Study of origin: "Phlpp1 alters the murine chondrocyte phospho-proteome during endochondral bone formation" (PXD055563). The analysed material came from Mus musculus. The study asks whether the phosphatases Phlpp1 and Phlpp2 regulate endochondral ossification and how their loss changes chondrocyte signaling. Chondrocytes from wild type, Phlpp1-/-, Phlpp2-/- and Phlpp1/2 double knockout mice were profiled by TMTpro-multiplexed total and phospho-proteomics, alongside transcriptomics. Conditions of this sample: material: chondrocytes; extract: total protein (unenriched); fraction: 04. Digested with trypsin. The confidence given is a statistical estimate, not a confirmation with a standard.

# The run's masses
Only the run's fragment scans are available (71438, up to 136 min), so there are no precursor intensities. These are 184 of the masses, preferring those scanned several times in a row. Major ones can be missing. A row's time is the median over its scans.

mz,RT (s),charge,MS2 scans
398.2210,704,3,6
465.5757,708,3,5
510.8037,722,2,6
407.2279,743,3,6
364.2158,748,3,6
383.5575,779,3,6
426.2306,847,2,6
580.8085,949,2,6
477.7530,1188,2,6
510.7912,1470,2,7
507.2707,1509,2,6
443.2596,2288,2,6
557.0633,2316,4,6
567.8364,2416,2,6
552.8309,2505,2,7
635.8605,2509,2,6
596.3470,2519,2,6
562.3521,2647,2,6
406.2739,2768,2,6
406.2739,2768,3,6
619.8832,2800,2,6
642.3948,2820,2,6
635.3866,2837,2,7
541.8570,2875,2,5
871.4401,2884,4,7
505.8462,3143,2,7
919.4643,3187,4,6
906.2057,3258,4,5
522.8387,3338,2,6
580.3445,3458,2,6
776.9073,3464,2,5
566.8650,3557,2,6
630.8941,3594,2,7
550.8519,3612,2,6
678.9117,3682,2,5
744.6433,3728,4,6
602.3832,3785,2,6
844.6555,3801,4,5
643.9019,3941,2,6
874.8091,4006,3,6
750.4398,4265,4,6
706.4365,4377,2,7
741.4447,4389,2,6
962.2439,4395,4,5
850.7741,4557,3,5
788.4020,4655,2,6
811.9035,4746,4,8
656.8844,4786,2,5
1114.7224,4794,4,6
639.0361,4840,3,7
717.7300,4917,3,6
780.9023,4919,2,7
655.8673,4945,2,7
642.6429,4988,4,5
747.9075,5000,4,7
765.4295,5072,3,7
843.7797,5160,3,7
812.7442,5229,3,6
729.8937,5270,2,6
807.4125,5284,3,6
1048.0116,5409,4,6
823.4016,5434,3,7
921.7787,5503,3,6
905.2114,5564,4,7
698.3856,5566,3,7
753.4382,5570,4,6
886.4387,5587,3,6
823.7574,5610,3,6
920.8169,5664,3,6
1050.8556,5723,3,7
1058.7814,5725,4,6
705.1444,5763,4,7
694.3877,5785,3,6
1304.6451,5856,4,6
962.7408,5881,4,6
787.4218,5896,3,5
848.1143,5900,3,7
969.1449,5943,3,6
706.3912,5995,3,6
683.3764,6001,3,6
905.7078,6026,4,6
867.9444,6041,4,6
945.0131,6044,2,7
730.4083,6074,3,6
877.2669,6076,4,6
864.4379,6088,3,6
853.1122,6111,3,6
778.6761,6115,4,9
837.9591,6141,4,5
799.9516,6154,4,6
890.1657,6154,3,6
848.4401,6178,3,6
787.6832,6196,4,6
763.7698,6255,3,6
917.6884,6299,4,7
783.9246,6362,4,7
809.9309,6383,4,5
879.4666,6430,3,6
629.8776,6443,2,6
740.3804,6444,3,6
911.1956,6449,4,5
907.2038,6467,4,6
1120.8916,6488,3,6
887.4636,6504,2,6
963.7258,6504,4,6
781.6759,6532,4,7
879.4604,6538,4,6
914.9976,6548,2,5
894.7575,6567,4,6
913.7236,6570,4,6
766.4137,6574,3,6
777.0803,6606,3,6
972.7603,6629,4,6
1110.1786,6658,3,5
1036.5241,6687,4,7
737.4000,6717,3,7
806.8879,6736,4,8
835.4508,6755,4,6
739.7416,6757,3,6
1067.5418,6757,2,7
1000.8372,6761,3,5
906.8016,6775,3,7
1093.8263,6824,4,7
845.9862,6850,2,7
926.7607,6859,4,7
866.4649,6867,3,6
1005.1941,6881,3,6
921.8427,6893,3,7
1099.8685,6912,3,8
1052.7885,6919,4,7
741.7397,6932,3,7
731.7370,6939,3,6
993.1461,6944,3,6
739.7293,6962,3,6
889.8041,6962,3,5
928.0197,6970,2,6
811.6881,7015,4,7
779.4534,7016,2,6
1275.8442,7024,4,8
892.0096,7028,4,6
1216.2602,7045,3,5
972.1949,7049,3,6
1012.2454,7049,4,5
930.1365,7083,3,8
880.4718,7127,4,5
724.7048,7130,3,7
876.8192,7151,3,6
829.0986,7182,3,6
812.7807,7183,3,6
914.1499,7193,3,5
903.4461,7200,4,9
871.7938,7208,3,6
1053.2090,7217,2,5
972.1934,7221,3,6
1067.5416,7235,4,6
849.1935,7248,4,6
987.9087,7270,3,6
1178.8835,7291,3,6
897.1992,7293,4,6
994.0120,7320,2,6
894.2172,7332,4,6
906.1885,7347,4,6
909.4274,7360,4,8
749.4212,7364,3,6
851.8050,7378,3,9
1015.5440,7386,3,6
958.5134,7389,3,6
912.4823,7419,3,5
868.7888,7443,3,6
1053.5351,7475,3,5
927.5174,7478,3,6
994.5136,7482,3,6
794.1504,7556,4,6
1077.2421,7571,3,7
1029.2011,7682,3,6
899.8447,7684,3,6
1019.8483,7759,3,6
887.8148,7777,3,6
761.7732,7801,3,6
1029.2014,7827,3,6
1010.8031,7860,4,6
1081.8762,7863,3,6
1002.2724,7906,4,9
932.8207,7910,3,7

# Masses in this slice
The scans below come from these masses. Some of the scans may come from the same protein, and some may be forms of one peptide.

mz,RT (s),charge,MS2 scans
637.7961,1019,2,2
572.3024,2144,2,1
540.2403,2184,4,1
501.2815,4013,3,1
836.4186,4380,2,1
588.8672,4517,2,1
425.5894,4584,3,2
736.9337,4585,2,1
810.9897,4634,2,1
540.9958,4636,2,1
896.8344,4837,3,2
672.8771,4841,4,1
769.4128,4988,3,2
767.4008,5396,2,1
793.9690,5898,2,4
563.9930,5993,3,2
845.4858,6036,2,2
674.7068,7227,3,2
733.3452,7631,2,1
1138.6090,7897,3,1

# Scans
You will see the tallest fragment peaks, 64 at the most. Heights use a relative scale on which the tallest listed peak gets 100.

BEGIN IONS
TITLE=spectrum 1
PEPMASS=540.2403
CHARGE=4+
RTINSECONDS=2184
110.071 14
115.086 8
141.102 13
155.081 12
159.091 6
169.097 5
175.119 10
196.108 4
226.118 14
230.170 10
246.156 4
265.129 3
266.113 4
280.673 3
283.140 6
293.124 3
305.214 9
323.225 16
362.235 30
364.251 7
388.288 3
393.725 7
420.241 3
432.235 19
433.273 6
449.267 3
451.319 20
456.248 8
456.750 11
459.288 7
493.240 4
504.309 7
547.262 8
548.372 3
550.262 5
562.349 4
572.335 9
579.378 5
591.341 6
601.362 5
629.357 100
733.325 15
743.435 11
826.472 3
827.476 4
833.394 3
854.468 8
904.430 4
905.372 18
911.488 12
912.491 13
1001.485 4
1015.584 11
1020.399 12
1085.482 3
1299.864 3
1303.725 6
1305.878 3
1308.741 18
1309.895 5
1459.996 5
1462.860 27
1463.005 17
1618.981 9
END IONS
Fragment assignments:
mz,ion
110.071,Imm-H
159.091,Imm-W
175.119,y1
246.156,y2
265.129,y4-H2O++
305.214,whole tag
432.235,y3
547.262,y4
733.325,y6
905.372,y8
1001.485,b8
1020.399,y9
Call: [TMTpro]-PASGPDGDHDGDGEDWAR
Conf.: 90%
From: Endoplasmic reticulum protein SC65 (P3h4, Q8K2B0)

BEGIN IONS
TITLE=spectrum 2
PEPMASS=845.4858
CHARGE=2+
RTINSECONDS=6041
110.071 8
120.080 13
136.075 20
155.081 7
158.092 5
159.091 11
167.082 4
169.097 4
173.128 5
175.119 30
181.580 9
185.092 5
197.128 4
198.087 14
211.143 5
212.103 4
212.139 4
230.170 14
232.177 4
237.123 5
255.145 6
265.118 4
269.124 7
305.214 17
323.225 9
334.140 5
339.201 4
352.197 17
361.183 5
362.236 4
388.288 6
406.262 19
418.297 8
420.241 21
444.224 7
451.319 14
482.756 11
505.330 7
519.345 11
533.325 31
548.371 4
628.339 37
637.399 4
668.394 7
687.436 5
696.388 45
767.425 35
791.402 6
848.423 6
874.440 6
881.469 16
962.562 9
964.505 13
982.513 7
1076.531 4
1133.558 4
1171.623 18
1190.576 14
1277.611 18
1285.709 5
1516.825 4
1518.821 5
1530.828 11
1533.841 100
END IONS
Fragment assignments:
mz,ion
120.080,Imm-F
136.075,Imm-Y
158.092,y1-NH3
175.119,y1
255.145,y2-NH3
305.214,whole tag
352.197,y3-NH3
406.262,b1
519.345,b2
687.436,b4
962.562,b6
1171.623,y10
Call: [TMTpro]-TLPAFQVPYPPR
Conf.: 90%
From: Endoplasmic reticulum protein SC65 (P3h4, Q8K2B0)
Probable second peptide in the scan: [TMTpro]-DLYANTVLSGGTTM[Oxidation]YPGIADR, 3+, precursor 845.76. Ions: y3 361.183, b2 533.325, y6 628.339, b3 696.388, b4 767.425, y7 791.402, b5 881.469, b6 982.513

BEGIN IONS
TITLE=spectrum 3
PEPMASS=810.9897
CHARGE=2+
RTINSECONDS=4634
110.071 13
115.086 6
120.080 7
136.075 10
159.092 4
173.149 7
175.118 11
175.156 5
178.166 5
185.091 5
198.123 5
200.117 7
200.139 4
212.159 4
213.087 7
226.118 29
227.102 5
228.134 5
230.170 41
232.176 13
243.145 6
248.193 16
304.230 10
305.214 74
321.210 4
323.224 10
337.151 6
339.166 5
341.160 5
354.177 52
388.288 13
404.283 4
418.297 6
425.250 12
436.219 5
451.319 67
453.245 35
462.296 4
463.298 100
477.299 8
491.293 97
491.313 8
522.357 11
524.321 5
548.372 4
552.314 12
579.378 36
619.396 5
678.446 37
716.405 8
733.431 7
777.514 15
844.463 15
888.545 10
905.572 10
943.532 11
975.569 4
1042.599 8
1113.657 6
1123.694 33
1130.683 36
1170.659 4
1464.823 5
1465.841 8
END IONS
Fragment assignments:
mz,ion
159.092,Imm-W
198.123,int(PQ-CO)
200.139,int(QV-CO)
226.118,int(PQ)
228.134,int(QV)
305.214,whole tag
354.177,int(PQQ)
451.319,y1
453.245,int(PQQV)
463.298,a1
491.293,b1
552.314,int(PQQVV)
579.378,y2
678.446,y3
716.405,b3
777.514,y4
844.463,b4
888.545,y5-NH3
905.572,y5
943.532,b5
1042.599,b6
1113.657,y7-NH3
1130.683,y7
1170.659,b7
Call: [TMTpro]-WPQQVVQK[TMTpro]
Conf.: 99%
From: High mobility group protein HMGI-C (Hmga2, P52927)

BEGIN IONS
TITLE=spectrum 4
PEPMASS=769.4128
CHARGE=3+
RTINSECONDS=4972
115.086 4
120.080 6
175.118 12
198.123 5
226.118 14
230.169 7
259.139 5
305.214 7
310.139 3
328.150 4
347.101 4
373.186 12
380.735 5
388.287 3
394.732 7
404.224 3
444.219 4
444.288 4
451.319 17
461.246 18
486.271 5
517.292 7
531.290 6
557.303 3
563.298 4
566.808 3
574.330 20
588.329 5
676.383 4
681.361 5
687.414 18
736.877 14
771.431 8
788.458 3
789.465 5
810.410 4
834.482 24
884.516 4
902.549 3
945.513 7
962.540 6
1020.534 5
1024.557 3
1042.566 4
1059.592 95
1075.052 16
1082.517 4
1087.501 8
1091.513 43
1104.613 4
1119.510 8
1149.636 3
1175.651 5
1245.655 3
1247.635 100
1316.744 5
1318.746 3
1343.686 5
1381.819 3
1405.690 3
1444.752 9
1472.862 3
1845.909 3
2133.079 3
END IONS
Fragment assignments:
mz,ion
120.080,Imm-F
175.118,y1
198.123,int(PQ-CO)
226.118,int(PQ)
259.139,y2-NH3
305.214,whole tag
310.139,int(PTE-H2O)
328.150,int(PTE)
347.101,int(C[Carbamidomethyl]AD)
373.186,int(PQF)
394.732,b4++
404.224,y4
444.219,y5-NH3
461.246,y5
486.271,int(PQFI)
531.290,b6++
557.303,y6-NH3
566.808,b7++
574.330,y6
687.414,y7
736.877,b10++
771.431,b4-NH3
788.458,b4
810.410,b11++
834.482,y8
884.516,b5-NH3
945.513,y9-NH3
962.540,y9
1042.566,y10-NH3
1059.592,y10
1245.655,y12
1247.635,b8
1405.690,y13
1845.909,y17
Call: [TMTpro]-RPTEIC[Carbamidomethyl]ADPQFIIGGATR
Conf.: 99%
From: Calpain-2 catalytic subunit (Capn2, O08529)

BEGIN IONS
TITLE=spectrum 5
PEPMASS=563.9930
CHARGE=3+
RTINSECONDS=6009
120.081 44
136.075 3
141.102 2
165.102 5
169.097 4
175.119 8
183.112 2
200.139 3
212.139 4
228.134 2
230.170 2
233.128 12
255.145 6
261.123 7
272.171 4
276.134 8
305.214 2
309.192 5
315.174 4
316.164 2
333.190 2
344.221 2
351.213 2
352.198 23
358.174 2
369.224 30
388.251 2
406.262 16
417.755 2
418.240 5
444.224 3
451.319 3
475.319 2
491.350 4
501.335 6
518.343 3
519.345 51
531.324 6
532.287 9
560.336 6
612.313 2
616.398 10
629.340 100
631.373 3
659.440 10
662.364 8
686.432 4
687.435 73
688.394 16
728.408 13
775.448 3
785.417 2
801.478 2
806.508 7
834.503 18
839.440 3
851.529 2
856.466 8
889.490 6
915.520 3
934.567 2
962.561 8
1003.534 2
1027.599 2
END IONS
The same neutral mass as scan 2, at another charge. Shared peaks include scan 2's b1, b2, b4, b6 and y1.
Fragment assignments:
mz,ion
120.081,Imm-F
136.075,Imm-Y
141.102,int(PA-CO)
169.097,int(PA)
175.119,y1
200.139,int(QV-CO)
228.134,int(QV)
233.128,int(PY-CO)
255.145,y2-NH3
261.123,int(PY)
272.171,y2
276.134,int(FQ)
305.214,whole tag
315.174,y5++
316.164,int(PAF)
351.213,y3-H2O
352.198,y3-NH3
358.174,int(PYP)
369.224,y3
406.262,b1
444.224,int(PAFQ)
491.350,a2
501.335,b2-H2O
519.345,b2
532.287,y4
612.313,y5-NH3
616.398,b3
629.340,y5
659.440,a4
687.435,b4
728.408,y6
806.508,a5
834.503,b5
839.440,y7-NH3
856.466,y7
934.567,a6
962.561,b6
1003.534,y8
Call: [TMTpro]-TLPAFQVPYPPR
Conf.: 99%
From: Endoplasmic reticulum protein SC65 (P3h4, Q8K2B0)

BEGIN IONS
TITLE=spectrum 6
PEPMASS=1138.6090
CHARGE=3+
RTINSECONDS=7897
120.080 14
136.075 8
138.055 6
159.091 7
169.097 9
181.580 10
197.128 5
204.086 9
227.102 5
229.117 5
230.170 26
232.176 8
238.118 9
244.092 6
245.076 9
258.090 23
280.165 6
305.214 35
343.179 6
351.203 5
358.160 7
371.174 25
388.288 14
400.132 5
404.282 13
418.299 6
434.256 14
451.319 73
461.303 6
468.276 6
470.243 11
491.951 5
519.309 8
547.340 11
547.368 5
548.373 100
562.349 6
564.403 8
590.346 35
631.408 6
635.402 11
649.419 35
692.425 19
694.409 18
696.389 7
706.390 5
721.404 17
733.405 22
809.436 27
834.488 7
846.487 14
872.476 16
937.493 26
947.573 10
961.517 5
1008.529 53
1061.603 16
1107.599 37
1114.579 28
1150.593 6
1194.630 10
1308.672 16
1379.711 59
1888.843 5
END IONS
Fragment assignments:
mz,ion
120.080,Imm-F
169.097,int(AP)
229.117,int(ID)
244.092,int(DQ)
245.076,int(DE)
258.090,int(PC[Carbamidomethyl])
305.214,whole tag
358.160,int(IDE)
371.174,int(PC[Carbamidomethyl]I)
434.256,b1
451.319,y1
470.243,int(PC[Carbamidomethyl]IV)
547.340,b2
548.373,y2
631.408,y3-H2O
649.419,y3
694.409,b3
809.436,b4
937.493,b5
1008.529,b6
1107.599,b7
1194.630,b8
1308.672,b9
1379.711,b10
Call: [TMTpro]-ELFDQAVSNAPC[Carbamidomethyl]IVFIDEIDAITPK[TMTpro]
Conf.: 99%
From: Nuclear valosin-containing protein-like (Nvl, Q9DBY8)

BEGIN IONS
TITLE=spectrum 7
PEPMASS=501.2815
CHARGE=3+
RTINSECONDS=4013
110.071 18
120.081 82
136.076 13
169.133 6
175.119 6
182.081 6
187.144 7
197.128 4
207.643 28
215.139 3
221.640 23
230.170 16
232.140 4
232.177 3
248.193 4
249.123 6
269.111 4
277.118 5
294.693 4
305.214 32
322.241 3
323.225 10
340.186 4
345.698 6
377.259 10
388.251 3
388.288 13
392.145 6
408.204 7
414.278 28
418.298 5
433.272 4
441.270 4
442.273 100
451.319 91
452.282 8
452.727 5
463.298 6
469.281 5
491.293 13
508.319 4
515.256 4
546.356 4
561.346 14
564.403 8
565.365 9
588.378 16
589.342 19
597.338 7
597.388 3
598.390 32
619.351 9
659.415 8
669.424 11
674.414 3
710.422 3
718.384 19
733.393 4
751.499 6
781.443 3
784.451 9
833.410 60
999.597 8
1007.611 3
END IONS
Fragment assignments:
mz,ion
110.071,Imm-H
120.081,Imm-F
221.640,b1++
249.123,int(FE-CO)
277.118,int(FE)
305.214,whole tag
392.145,int(FED)
408.204,b4-H2O++
414.278,a1
442.273,b1
451.319,y1
452.727,b5++
561.346,a2
589.342,b2
598.390,y2
669.424,y3
718.384,b3
784.451,y4
833.410,b4
Call: [TMTpro]-HFEDAFK[TMTpro]
Conf.: 99%
From: Nuclear valosin-containing protein-like (Nvl, Q9DBY8)

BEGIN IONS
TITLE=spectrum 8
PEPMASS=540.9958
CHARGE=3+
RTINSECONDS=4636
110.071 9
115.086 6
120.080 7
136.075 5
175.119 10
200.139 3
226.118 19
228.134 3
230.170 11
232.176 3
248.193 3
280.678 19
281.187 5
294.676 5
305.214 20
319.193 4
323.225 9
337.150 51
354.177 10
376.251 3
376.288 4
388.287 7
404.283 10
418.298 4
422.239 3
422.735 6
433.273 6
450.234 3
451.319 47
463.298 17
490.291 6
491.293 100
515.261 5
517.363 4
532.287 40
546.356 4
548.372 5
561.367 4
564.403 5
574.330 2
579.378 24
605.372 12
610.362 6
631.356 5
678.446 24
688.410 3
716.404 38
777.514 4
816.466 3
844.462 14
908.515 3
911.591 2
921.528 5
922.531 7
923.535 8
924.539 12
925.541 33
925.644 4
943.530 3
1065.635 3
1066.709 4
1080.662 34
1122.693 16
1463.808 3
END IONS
The same neutral mass as scan 3, at another charge and at about the same time. The peaks in common include that scan's b1, b3, b4, b5, y1, y2, y3 and y4.
Fragment assignments:
mz,ion
305.214,whole tag
354.177,int(PQQ)
451.319,y1
463.298,a1
491.293,b1
561.367,y2-H2O
579.378,y2
678.446,y3
688.410,a3
716.404,b3
777.514,y4
816.466,a4
844.462,b4
943.530,b5
Call: [TMTpro]-WPQQVVQK[TMTpro]
Conf.: 99%
From: High mobility group protein HMGI-C (Hmga2, P52927)

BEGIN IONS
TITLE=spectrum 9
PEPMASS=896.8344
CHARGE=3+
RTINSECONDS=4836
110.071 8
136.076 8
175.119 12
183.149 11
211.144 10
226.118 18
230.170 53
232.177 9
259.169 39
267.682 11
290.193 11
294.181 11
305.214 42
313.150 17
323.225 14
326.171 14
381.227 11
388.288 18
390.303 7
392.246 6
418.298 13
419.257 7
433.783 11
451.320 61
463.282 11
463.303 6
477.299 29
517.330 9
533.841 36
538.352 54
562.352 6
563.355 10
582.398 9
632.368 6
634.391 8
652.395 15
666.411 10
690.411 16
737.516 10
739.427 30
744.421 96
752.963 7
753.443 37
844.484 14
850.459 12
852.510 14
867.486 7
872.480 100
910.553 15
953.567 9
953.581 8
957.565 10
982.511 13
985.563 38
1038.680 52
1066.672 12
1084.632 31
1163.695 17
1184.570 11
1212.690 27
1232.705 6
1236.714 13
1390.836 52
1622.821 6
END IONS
Fragment assignments:
mz,ion
305.214,whole tag
326.171,int(PLD)
433.783,b2++
451.320,y1
477.299,b3++
533.841,b4++
538.352,y2
652.395,y3
737.516,b1
739.427,y4
752.963,b8++
850.459,y5-NH3
867.486,y5
982.511,y6
1038.680,a4
1066.672,b4
1184.570,y8
1622.821,y12
Call: [TMTpro]-K[TMTpro]ESLPLDLSDDQSNSK[TMTpro]
Conf.: 99%
From: Nuclear valosin-containing protein-like (Nvl, Q9DBY8)

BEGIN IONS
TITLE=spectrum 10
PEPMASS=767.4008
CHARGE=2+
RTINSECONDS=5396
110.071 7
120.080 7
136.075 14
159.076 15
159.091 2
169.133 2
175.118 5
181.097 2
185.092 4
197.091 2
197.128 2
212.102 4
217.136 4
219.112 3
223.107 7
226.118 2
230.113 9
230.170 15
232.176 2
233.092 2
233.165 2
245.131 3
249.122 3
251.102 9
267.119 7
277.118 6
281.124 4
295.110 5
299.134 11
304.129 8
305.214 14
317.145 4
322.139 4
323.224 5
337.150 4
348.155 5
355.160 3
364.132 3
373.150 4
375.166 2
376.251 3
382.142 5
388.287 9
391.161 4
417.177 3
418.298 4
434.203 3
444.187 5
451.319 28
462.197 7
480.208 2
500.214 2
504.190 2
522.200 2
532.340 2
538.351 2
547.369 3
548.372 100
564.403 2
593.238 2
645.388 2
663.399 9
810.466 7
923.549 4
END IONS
Fragment assignments:
mz,ion
120.080,Imm-F
136.075,Imm-Y
159.076,b2
212.102,b3-H2O
217.136,int(ML-CO)
223.107,int(SY-CO)
230.113,b3
233.092,int(SY-H2O)
245.131,int(ML)
251.102,int(SY)
295.110,int(YM)
299.134,b4-H2O
304.129,int(ASY-H2O)
305.214,whole tag
317.145,b4
322.139,int(ASY)
364.132,int(SYM-H2O)
382.142,int(SYM)
451.319,y1
462.197,b5-H2O
480.208,b5
548.372,y2
593.238,b6-H2O
645.388,y3-H2O
663.399,y3
810.466,y4
923.549,y5
Call: SAASYMLFDPK[TMTpro]
Conf.: 99%
From: Endoplasmic reticulum protein SC65 (P3h4, Q8K2B0)

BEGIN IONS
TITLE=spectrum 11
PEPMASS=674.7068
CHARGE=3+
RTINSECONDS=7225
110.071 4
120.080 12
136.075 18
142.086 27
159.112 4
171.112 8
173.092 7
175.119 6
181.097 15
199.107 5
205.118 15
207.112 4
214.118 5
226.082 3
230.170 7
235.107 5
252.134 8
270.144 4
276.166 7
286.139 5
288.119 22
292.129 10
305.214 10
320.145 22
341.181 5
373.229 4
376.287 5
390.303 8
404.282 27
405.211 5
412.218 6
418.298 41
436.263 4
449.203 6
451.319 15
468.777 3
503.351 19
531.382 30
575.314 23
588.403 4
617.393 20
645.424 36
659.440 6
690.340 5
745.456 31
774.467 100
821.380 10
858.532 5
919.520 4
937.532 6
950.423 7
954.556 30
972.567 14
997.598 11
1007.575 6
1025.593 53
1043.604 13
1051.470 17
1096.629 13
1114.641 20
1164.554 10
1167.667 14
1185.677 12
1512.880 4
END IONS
Fragment assignments:
mz,ion
175.119,y1
276.166,y2
286.139,int(DGL)
305.214,whole tag
376.287,a1
404.282,b1
405.211,y3
503.351,b2
575.314,y5
617.393,b3
690.340,y6
745.456,b4
821.380,y7
858.532,b5
950.423,y8
1051.470,y9
1164.554,y10
Call: [TMTpro]-VVNQLLTEMDGLETR
Conf.: 90%
From: Nuclear valosin-containing protein-like (Nvl, Q9DBY8)

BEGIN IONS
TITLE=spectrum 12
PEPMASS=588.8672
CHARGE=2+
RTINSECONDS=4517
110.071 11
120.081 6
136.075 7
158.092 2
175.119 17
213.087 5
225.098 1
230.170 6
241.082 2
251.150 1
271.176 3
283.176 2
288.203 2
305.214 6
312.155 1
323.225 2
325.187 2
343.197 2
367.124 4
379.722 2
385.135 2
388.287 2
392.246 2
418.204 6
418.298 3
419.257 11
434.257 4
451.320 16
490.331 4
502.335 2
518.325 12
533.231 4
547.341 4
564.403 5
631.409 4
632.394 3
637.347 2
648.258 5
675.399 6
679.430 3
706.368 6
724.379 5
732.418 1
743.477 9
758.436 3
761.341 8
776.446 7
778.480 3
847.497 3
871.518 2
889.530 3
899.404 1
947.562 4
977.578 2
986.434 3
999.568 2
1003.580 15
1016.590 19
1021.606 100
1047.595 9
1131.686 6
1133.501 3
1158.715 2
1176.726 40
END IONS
Fragment assignments:
mz,ion
158.092,y1-NH3
175.119,y1
271.176,y2-NH3
288.203,y2
305.214,whole tag
434.257,b1
502.335,y4
547.341,b2
675.399,b3
743.477,y6
758.436,b4-H2O
776.446,b4
871.518,b5-H2O
889.530,b5
1176.726,prec
Call: [TMTpro]-ELQTILR
Conf.: 85%
Lower-ranked matches: none of these (15%)
From: Calpain-2 catalytic subunit (Capn2, O08529) (or a close relative)
Probable second peptide in the scan: [TMTpro]-NVLFSHLDDNER, 3+, precursor 588.31. Ions: y3 418.204, b2 518.325, y4 533.231, b3 631.409, y5 648.258, y6 761.341, b4 778.480

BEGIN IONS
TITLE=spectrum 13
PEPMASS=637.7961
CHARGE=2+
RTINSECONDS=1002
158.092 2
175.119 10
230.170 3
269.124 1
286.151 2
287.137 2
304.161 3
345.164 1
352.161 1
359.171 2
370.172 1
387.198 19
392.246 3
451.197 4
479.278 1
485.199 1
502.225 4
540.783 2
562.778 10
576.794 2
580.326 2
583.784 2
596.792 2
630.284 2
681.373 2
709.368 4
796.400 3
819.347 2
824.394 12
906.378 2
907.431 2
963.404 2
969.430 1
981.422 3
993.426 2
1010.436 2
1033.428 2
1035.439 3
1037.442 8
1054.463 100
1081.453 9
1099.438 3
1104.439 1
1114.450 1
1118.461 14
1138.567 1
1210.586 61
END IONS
Fragment assignments:
mz,ion
158.092,y1-NH3
175.119,y1
286.151,y2-H2O
287.137,y2-NH3
304.161,y2
387.198,y3-CH4SO
392.246,b1
451.197,y3
479.278,b2
502.225,y4-CH4SO
580.326,b3
681.373,a4
709.368,b4
796.400,a5
819.347,y7-CH4SO
824.394,b5
907.431,b6-CH4SO
Call: [TMTpro]-SSTEDM[Oxidation]ER
Conf.: 90%
From: Endoplasmic reticulum protein SC65 (P3h4, Q8K2B0)

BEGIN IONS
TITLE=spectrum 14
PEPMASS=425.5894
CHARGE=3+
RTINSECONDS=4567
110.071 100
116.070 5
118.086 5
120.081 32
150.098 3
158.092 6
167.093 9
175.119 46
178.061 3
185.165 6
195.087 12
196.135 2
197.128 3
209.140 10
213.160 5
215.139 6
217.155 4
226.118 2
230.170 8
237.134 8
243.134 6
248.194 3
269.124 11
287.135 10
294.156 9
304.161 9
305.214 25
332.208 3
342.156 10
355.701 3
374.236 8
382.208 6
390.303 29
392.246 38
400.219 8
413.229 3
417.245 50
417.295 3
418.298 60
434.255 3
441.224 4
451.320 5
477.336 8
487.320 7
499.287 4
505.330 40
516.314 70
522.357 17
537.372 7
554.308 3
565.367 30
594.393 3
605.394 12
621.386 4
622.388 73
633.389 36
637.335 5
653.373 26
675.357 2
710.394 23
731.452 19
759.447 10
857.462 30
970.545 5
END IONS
Fragment assignments:
mz,ion
110.071,Imm-H
120.081,Imm-F
158.092,y1-NH3
167.093,int(GH-CO)
175.119,y1
185.165,int(VL-CO)
195.087,int(GH)
209.140,int(HV-CO)
213.160,int(VL)
215.139,int(LE-CO)
237.134,int(HV)
243.134,int(LE)
287.135,y2-NH3
294.156,int(GHV)
304.161,y2
305.214,whole tag
342.156,int(FGH)
355.701,y6++
390.303,a1
400.219,y3-NH3
417.245,y3
418.298,b1
441.224,int(FGHV)
499.287,y4-NH3
516.314,y4
537.372,a2
565.367,b2
594.393,a3
622.388,b3
653.373,y5
710.394,y6
731.452,a4
759.447,b4
857.462,y7
Call: [TMTpro]-LFGHVLER
Conf.: 99%
From: Endoplasmic reticulum protein SC65 (P3h4, Q8K2B0)

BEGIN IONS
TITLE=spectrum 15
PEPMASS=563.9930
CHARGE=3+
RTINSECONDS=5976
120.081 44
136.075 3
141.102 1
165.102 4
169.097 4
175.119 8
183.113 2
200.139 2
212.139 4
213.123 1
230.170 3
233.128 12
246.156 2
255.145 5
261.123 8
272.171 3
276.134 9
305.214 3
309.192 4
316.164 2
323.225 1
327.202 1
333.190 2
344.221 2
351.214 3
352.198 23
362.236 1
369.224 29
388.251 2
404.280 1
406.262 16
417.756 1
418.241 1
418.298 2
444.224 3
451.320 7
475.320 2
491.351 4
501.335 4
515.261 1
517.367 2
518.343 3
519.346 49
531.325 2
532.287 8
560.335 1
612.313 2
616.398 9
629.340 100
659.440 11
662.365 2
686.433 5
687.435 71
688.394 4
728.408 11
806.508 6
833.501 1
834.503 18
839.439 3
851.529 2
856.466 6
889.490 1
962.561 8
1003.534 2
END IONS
Same precursor as scan 5. The peaks in common include that scan's y1, y2, y3, y4, y5, y6, y7 and y8.
Fragment assignments:
mz,ion
120.081,Imm-F
136.075,Imm-Y
141.102,int(PA-CO)
169.097,int(PA)
175.119,y1
233.128,int(PY-CO)
255.145,y2-NH3
261.123,int(PY)
272.171,y2
276.134,int(FQ)
305.214,whole tag
316.164,int(PAF)
351.214,y3-H2O
352.198,y3-NH3
369.224,y3
406.262,b1
444.224,int(PAFQ)
491.351,a2
501.335,b2-H2O
515.261,y4-NH3
519.346,b2
532.287,y4
612.313,y5-NH3
616.398,b3
629.340,y5
659.440,a4
687.435,b4
728.408,y6
806.508,a5
834.503,b5
839.439,y7-NH3
856.466,y7
962.561,b6
1003.534,y8
Call: [TMTpro]-TLPAFQVPYPPR
Conf.: 99%
From: Endoplasmic reticulum protein SC65 (P3h4, Q8K2B0)

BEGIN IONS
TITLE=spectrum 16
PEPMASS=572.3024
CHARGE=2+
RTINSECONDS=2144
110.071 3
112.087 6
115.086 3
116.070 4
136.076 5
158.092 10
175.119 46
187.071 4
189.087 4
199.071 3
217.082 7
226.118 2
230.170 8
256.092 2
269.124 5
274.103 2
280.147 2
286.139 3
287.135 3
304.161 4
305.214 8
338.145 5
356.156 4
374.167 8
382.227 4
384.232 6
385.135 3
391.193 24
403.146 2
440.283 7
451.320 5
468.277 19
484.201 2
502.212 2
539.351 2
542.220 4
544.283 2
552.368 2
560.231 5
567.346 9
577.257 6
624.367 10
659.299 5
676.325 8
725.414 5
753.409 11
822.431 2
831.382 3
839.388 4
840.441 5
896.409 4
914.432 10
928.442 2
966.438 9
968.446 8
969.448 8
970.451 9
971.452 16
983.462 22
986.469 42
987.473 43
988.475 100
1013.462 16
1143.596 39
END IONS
Fragment assignments:
mz,ion
112.087,Imm-R-NH3
136.076,Imm-Y
158.092,y1-NH3
175.119,y1
256.092,int(GES-H2O)
274.103,int(GES)
286.139,int(VGE)
287.135,y2-NH3
304.161,y2
305.214,whole tag
374.167,y3-NH3
391.193,y3
403.146,int(GESE)
440.283,a1
468.277,b1
539.351,a2
560.231,y5-NH3
567.346,b2
577.257,y5
624.367,b3
659.299,y6-NH3
676.325,y6
725.414,a4
753.409,b4
822.431,b5-H2O
840.441,b5
1143.596,prec
Call: [TMTpro]-YVGESER
Conf.: 99%
From: Nuclear valosin-containing protein-like (Nvl, Q9DBY8) (or a close relative)

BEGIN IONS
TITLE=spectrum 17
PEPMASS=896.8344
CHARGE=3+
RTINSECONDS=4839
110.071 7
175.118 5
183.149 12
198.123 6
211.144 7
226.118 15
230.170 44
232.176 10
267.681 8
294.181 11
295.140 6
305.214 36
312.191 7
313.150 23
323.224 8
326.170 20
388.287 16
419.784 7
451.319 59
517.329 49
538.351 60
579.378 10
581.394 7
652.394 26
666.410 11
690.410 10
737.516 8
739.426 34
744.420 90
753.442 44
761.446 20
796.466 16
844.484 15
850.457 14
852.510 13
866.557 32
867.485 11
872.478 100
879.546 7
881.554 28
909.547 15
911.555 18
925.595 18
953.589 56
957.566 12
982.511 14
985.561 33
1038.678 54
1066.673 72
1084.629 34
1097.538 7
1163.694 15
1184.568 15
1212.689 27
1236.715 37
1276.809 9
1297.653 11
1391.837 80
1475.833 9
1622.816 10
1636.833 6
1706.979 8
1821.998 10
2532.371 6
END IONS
Same precursor as scan 9 and at about the same time. Shared peaks include that scan's y1, y2, y3, y4, y5, y6, y8 and y12.
Fragment assignments:
mz,ion
305.214,whole tag
326.170,int(PLD)
451.319,y1
538.351,y2
652.394,y3
737.516,b1
739.426,y4
850.457,y5-NH3
866.557,b2
867.485,y5
925.595,a3
953.589,b3
982.511,y6
1038.678,a4
1066.673,b4
1097.538,y7
1184.568,y8
1276.809,b6
1297.653,y9
1391.837,b7
1622.816,y12
1706.979,b10
1821.998,b11
Call: [TMTpro]-K[TMTpro]ESLPLDLSDDQSNSK[TMTpro]
Conf.: 99%
From: Nuclear valosin-containing protein-like (Nvl, Q9DBY8)

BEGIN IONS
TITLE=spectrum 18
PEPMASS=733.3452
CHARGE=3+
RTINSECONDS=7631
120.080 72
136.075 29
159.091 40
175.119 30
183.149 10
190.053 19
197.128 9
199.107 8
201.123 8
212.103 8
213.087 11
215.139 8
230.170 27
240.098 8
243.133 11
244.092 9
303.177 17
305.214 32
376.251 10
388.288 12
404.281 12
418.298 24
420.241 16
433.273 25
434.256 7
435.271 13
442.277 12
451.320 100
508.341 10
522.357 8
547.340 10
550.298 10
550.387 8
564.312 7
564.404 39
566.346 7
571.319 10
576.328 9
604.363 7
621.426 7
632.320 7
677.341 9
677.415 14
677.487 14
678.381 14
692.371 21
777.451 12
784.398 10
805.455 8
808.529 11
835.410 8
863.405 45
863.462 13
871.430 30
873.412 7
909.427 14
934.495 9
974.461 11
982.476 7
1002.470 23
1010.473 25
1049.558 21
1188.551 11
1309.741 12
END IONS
Fragment assignments:
mz,ion
120.080,Imm-F
159.091,Imm-W
175.119,y1
305.214,whole tag
433.273,b1
435.271,y3
550.298,y4
677.341,b3
784.398,y6
835.410,a5
863.405,b5
871.430,y7
982.476,a6
1002.470,y8
1010.473,b6
1188.551,y9
Call: [TMTpro]-QEDGEFWMSFSDFLR
Conf.: 99%
From: Calpain-2 catalytic subunit (Capn2, O08529)

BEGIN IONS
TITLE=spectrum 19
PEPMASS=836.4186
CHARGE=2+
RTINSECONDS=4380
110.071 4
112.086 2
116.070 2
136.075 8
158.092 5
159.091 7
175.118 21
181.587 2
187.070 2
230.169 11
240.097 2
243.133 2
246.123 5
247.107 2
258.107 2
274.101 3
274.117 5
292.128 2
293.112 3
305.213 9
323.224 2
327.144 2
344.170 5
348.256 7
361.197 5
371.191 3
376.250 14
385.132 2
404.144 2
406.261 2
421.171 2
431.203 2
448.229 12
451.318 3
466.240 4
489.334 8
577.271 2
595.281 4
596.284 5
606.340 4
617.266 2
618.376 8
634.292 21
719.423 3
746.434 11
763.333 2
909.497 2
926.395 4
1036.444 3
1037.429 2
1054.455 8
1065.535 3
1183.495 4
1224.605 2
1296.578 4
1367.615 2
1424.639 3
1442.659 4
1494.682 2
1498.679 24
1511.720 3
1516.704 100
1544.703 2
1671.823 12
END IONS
Fragment assignments:
mz,ion
112.086,Imm-R-NH3
136.075,Imm-Y
158.092,y1-NH3
159.091,Imm-W
175.118,y1
187.070,int(EG)
240.097,int(EQ-H2O)
243.133,int(LE)
246.123,int(SW-CO)
258.107,int(EQ)
274.101,int(GES)
274.117,int(SW)
292.128,int(QY)
293.112,int(YE)
305.213,whole tag
344.170,y2-NH3
348.256,a1
361.197,y2
371.191,int(LEQ)
376.250,b1
421.171,int(EQY)
431.203,y3-NH3
448.229,y3
489.334,b2
577.271,y4
617.266,y5-NH3
618.376,b3
634.292,y5
746.434,b4
763.333,y6
909.497,b5
926.395,y7
1036.444,y8-H2O
1037.429,y8-NH3
1054.455,y8
1183.495,y9
1224.605,b8
1296.578,y10
1671.823,prec
Call: [TMTpro]-ALEQYEGESWR
Conf.: 99%
From: Endoplasmic reticulum protein SC65 (P3h4, Q8K2B0)

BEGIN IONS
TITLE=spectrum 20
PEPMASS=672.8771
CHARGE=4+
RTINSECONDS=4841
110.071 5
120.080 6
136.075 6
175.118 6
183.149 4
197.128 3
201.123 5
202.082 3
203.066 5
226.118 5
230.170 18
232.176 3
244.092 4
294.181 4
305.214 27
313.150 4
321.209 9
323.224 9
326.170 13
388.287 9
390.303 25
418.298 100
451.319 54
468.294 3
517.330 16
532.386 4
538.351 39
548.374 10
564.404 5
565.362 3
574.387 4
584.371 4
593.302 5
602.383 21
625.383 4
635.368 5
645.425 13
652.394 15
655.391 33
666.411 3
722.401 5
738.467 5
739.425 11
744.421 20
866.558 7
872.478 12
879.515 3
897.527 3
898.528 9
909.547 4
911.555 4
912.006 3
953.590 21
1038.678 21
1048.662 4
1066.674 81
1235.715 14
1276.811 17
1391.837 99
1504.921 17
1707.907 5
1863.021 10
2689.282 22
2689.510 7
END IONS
Same neutral mass as scan 9, at another charge and at about the same time. Recurring here: that scan's b4, y1, y2, y3 and y4.
Fragment assignments:
mz,ion
201.123,int(SL)
202.082,int(SN)
203.066,int(SD)
244.092,int(DQ)
305.214,whole tag
326.170,int(PLD)
451.319,y1
468.294,b3-H2O++
538.351,y2
635.368,y3-NH3
652.394,y3
722.401,y4-NH3
739.425,y4
866.558,b2
953.590,b3
1038.678,a4
1048.662,b4-H2O
1066.674,b4
1276.811,b6
1391.837,b7
1504.921,b8
Call: [TMTpro]-K[TMTpro]ESLPLDLSDDQSNSK[TMTpro]
Conf.: 99%
From: Nuclear valosin-containing protein-like (Nvl, Q9DBY8)

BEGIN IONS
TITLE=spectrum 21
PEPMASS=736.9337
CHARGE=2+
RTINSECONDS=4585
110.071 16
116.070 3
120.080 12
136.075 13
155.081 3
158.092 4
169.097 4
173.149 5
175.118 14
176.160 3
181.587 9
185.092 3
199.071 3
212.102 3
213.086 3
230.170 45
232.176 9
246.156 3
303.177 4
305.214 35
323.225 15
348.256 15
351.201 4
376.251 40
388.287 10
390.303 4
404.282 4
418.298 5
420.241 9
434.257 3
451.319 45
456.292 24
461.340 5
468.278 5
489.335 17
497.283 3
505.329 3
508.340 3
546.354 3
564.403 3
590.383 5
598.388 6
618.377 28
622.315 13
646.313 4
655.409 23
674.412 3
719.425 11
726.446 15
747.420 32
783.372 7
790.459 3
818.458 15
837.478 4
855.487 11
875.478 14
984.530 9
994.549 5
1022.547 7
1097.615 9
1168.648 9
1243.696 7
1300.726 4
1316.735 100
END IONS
Fragment assignments:
mz,ion
120.080,Imm-F
305.214,whole tag
348.256,a1
376.251,b1
451.319,y1
461.340,a2
489.335,b2
590.383,a3
598.388,y2
618.377,b3
655.409,y3
719.425,a4
726.446,y4
747.420,b4
790.459,a5
818.458,b5
837.478,y5-H2O
855.487,y5
875.478,b6
984.530,y6
994.549,a7
1022.547,b7
1097.615,y7
Call: [TMTpro]-ALEEAGFK[TMTpro]
Conf.: 99%
From: Calpain-2 catalytic subunit (Capn2, O08529)

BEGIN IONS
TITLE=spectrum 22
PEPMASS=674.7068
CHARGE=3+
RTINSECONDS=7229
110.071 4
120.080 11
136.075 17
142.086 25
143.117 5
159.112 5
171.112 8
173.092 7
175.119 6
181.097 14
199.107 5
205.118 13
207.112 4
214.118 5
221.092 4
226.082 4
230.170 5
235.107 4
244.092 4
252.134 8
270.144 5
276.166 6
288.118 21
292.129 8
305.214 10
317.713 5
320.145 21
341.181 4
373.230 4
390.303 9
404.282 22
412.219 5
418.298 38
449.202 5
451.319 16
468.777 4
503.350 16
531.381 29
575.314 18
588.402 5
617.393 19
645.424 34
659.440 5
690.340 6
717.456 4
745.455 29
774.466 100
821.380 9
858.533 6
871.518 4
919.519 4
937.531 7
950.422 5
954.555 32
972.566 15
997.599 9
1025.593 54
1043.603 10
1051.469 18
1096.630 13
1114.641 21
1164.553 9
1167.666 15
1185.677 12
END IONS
The same precursor as scan 11 and at about the same time. Shared peaks include scan 11's y1, y2, y5, y6, y7, y8, y9 and y10.
Fragment assignments:
mz,ion
175.119,y1
276.166,y2
305.214,whole tag
404.282,b1
503.350,b2
575.314,y5
617.393,b3
690.340,y6
717.456,a4
745.455,b4
821.380,y7
858.533,b5
950.422,y8
1051.469,y9
1164.553,y10
Call: [TMTpro]-VVNQLLTEMDGLETR
Conf.: 90%
From: Nuclear valosin-containing protein-like (Nvl, Q9DBY8)

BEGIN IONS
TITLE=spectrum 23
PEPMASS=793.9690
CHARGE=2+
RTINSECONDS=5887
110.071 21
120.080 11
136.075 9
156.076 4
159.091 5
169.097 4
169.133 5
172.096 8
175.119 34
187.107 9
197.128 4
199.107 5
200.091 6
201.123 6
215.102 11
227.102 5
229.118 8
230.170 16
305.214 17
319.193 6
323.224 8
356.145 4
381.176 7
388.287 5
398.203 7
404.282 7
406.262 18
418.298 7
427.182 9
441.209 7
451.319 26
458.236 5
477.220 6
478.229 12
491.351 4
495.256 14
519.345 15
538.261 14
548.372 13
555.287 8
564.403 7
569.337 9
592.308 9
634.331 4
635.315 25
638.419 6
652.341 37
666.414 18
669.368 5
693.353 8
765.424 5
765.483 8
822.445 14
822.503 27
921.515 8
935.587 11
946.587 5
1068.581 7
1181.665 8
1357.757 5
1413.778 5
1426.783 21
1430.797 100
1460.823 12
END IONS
Fragment assignments:
mz,ion
120.080,Imm-F
175.119,y1
305.214,whole tag
381.176,int(PPAD)
406.262,b1
441.209,y4-NH3
458.236,y4
478.229,int(PPPAD)
491.351,a2
519.345,b2
538.261,y5-NH3
555.287,y5
634.331,y6-H2O
635.315,y6-NH3
638.419,a3
652.341,y6
666.414,b3
765.424,y7
765.483,b4
822.445,y8
822.503,b5
921.515,y9
935.587,b6
1068.581,y10
1181.665,y11
Call: [TMTpro]-TLFVGLPPPADR
Conf.: 90%
From: Nuclear valosin-containing protein-like (Nvl, Q9DBY8)

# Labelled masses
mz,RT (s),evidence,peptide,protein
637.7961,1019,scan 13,[TMTpro]-SSTEDM[Oxidation]ER,P3h4
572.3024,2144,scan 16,[TMTpro]-YVGESER,Nvl (or a close relative)
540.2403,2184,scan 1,[TMTpro]-PASGPDGDHDGDGEDWAR,P3h4
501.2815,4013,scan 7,[TMTpro]-HFEDAFK[TMTpro],Nvl
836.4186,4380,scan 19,[TMTpro]-ALEQYEGESWR,P3h4
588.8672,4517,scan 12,[TMTpro]-ELQTILR,Capn2 (or a close relative)
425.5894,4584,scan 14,[TMTpro]-LFGHVLER,P3h4
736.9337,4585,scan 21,[TMTpro]-ALEEAGFK[TMTpro],Capn2
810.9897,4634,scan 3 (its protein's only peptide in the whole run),[TMTpro]-WPQQVVQK[TMTpro],Hmga2 (rests on one peptide)
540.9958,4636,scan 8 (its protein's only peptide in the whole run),[TMTpro]-WPQQVVQK[TMTpro],Hmga2 (rests on one peptide)
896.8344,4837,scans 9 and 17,[TMTpro]-K[TMTpro]ESLPLDLSDDQSNSK[TMTpro],Nvl
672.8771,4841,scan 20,[TMTpro]-K[TMTpro]ESLPLDLSDDQSNSK[TMTpro],Nvl
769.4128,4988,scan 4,[TMTpro]-RPTEIC[Carbamidomethyl]ADPQFIIGGATR,Capn2
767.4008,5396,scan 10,SAASYMLFDPK[TMTpro],P3h4
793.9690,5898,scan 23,[TMTpro]-TLFVGLPPPADR,Nvl
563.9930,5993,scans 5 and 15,[TMTpro]-TLPAFQVPYPPR,P3h4
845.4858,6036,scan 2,[TMTpro]-TLPAFQVPYPPR,P3h4
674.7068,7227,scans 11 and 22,[TMTpro]-VVNQLLTEMDGLETR,Nvl
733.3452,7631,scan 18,[TMTpro]-QEDGEFWMSFSDFLR,Capn2
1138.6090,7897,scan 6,[TMTpro]-ELFDQAVSNAPC[Carbamidomethyl]IVFIDEIDAITPK[TMTpro],Nvl

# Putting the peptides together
- Scans 1, 2, 5, 10, 13, 14, 15 and 19: 6 peptides of Endoplasmic reticulum protein SC65 (P3h4, Q8K2B0). These scans cover residues 43-53, 90-107, 111-118, 128-139, 228-235 and 321-331 of its 443 residues.
- Scans 4, 12, 18 and 21: 4 peptides of Calpain-2 catalytic subunit (Capn2, O08529). These scans cover residues 77-94, 319-333, 552-558 and 630-637 of its 700 residues. 1 of the peptides could also come from a close relative.
- Scans 6, 7, 9, 11, 16, 17, 20, 22 and 23: 6 peptides of Nuclear valosin-containing protein-like (Nvl, Q9DBY8). These scans cover residues 182-197, 347-371, 654-660, 700-714, 742-753 and 826-832 of its 855 residues. 1 of the peptides could also come from a close relative.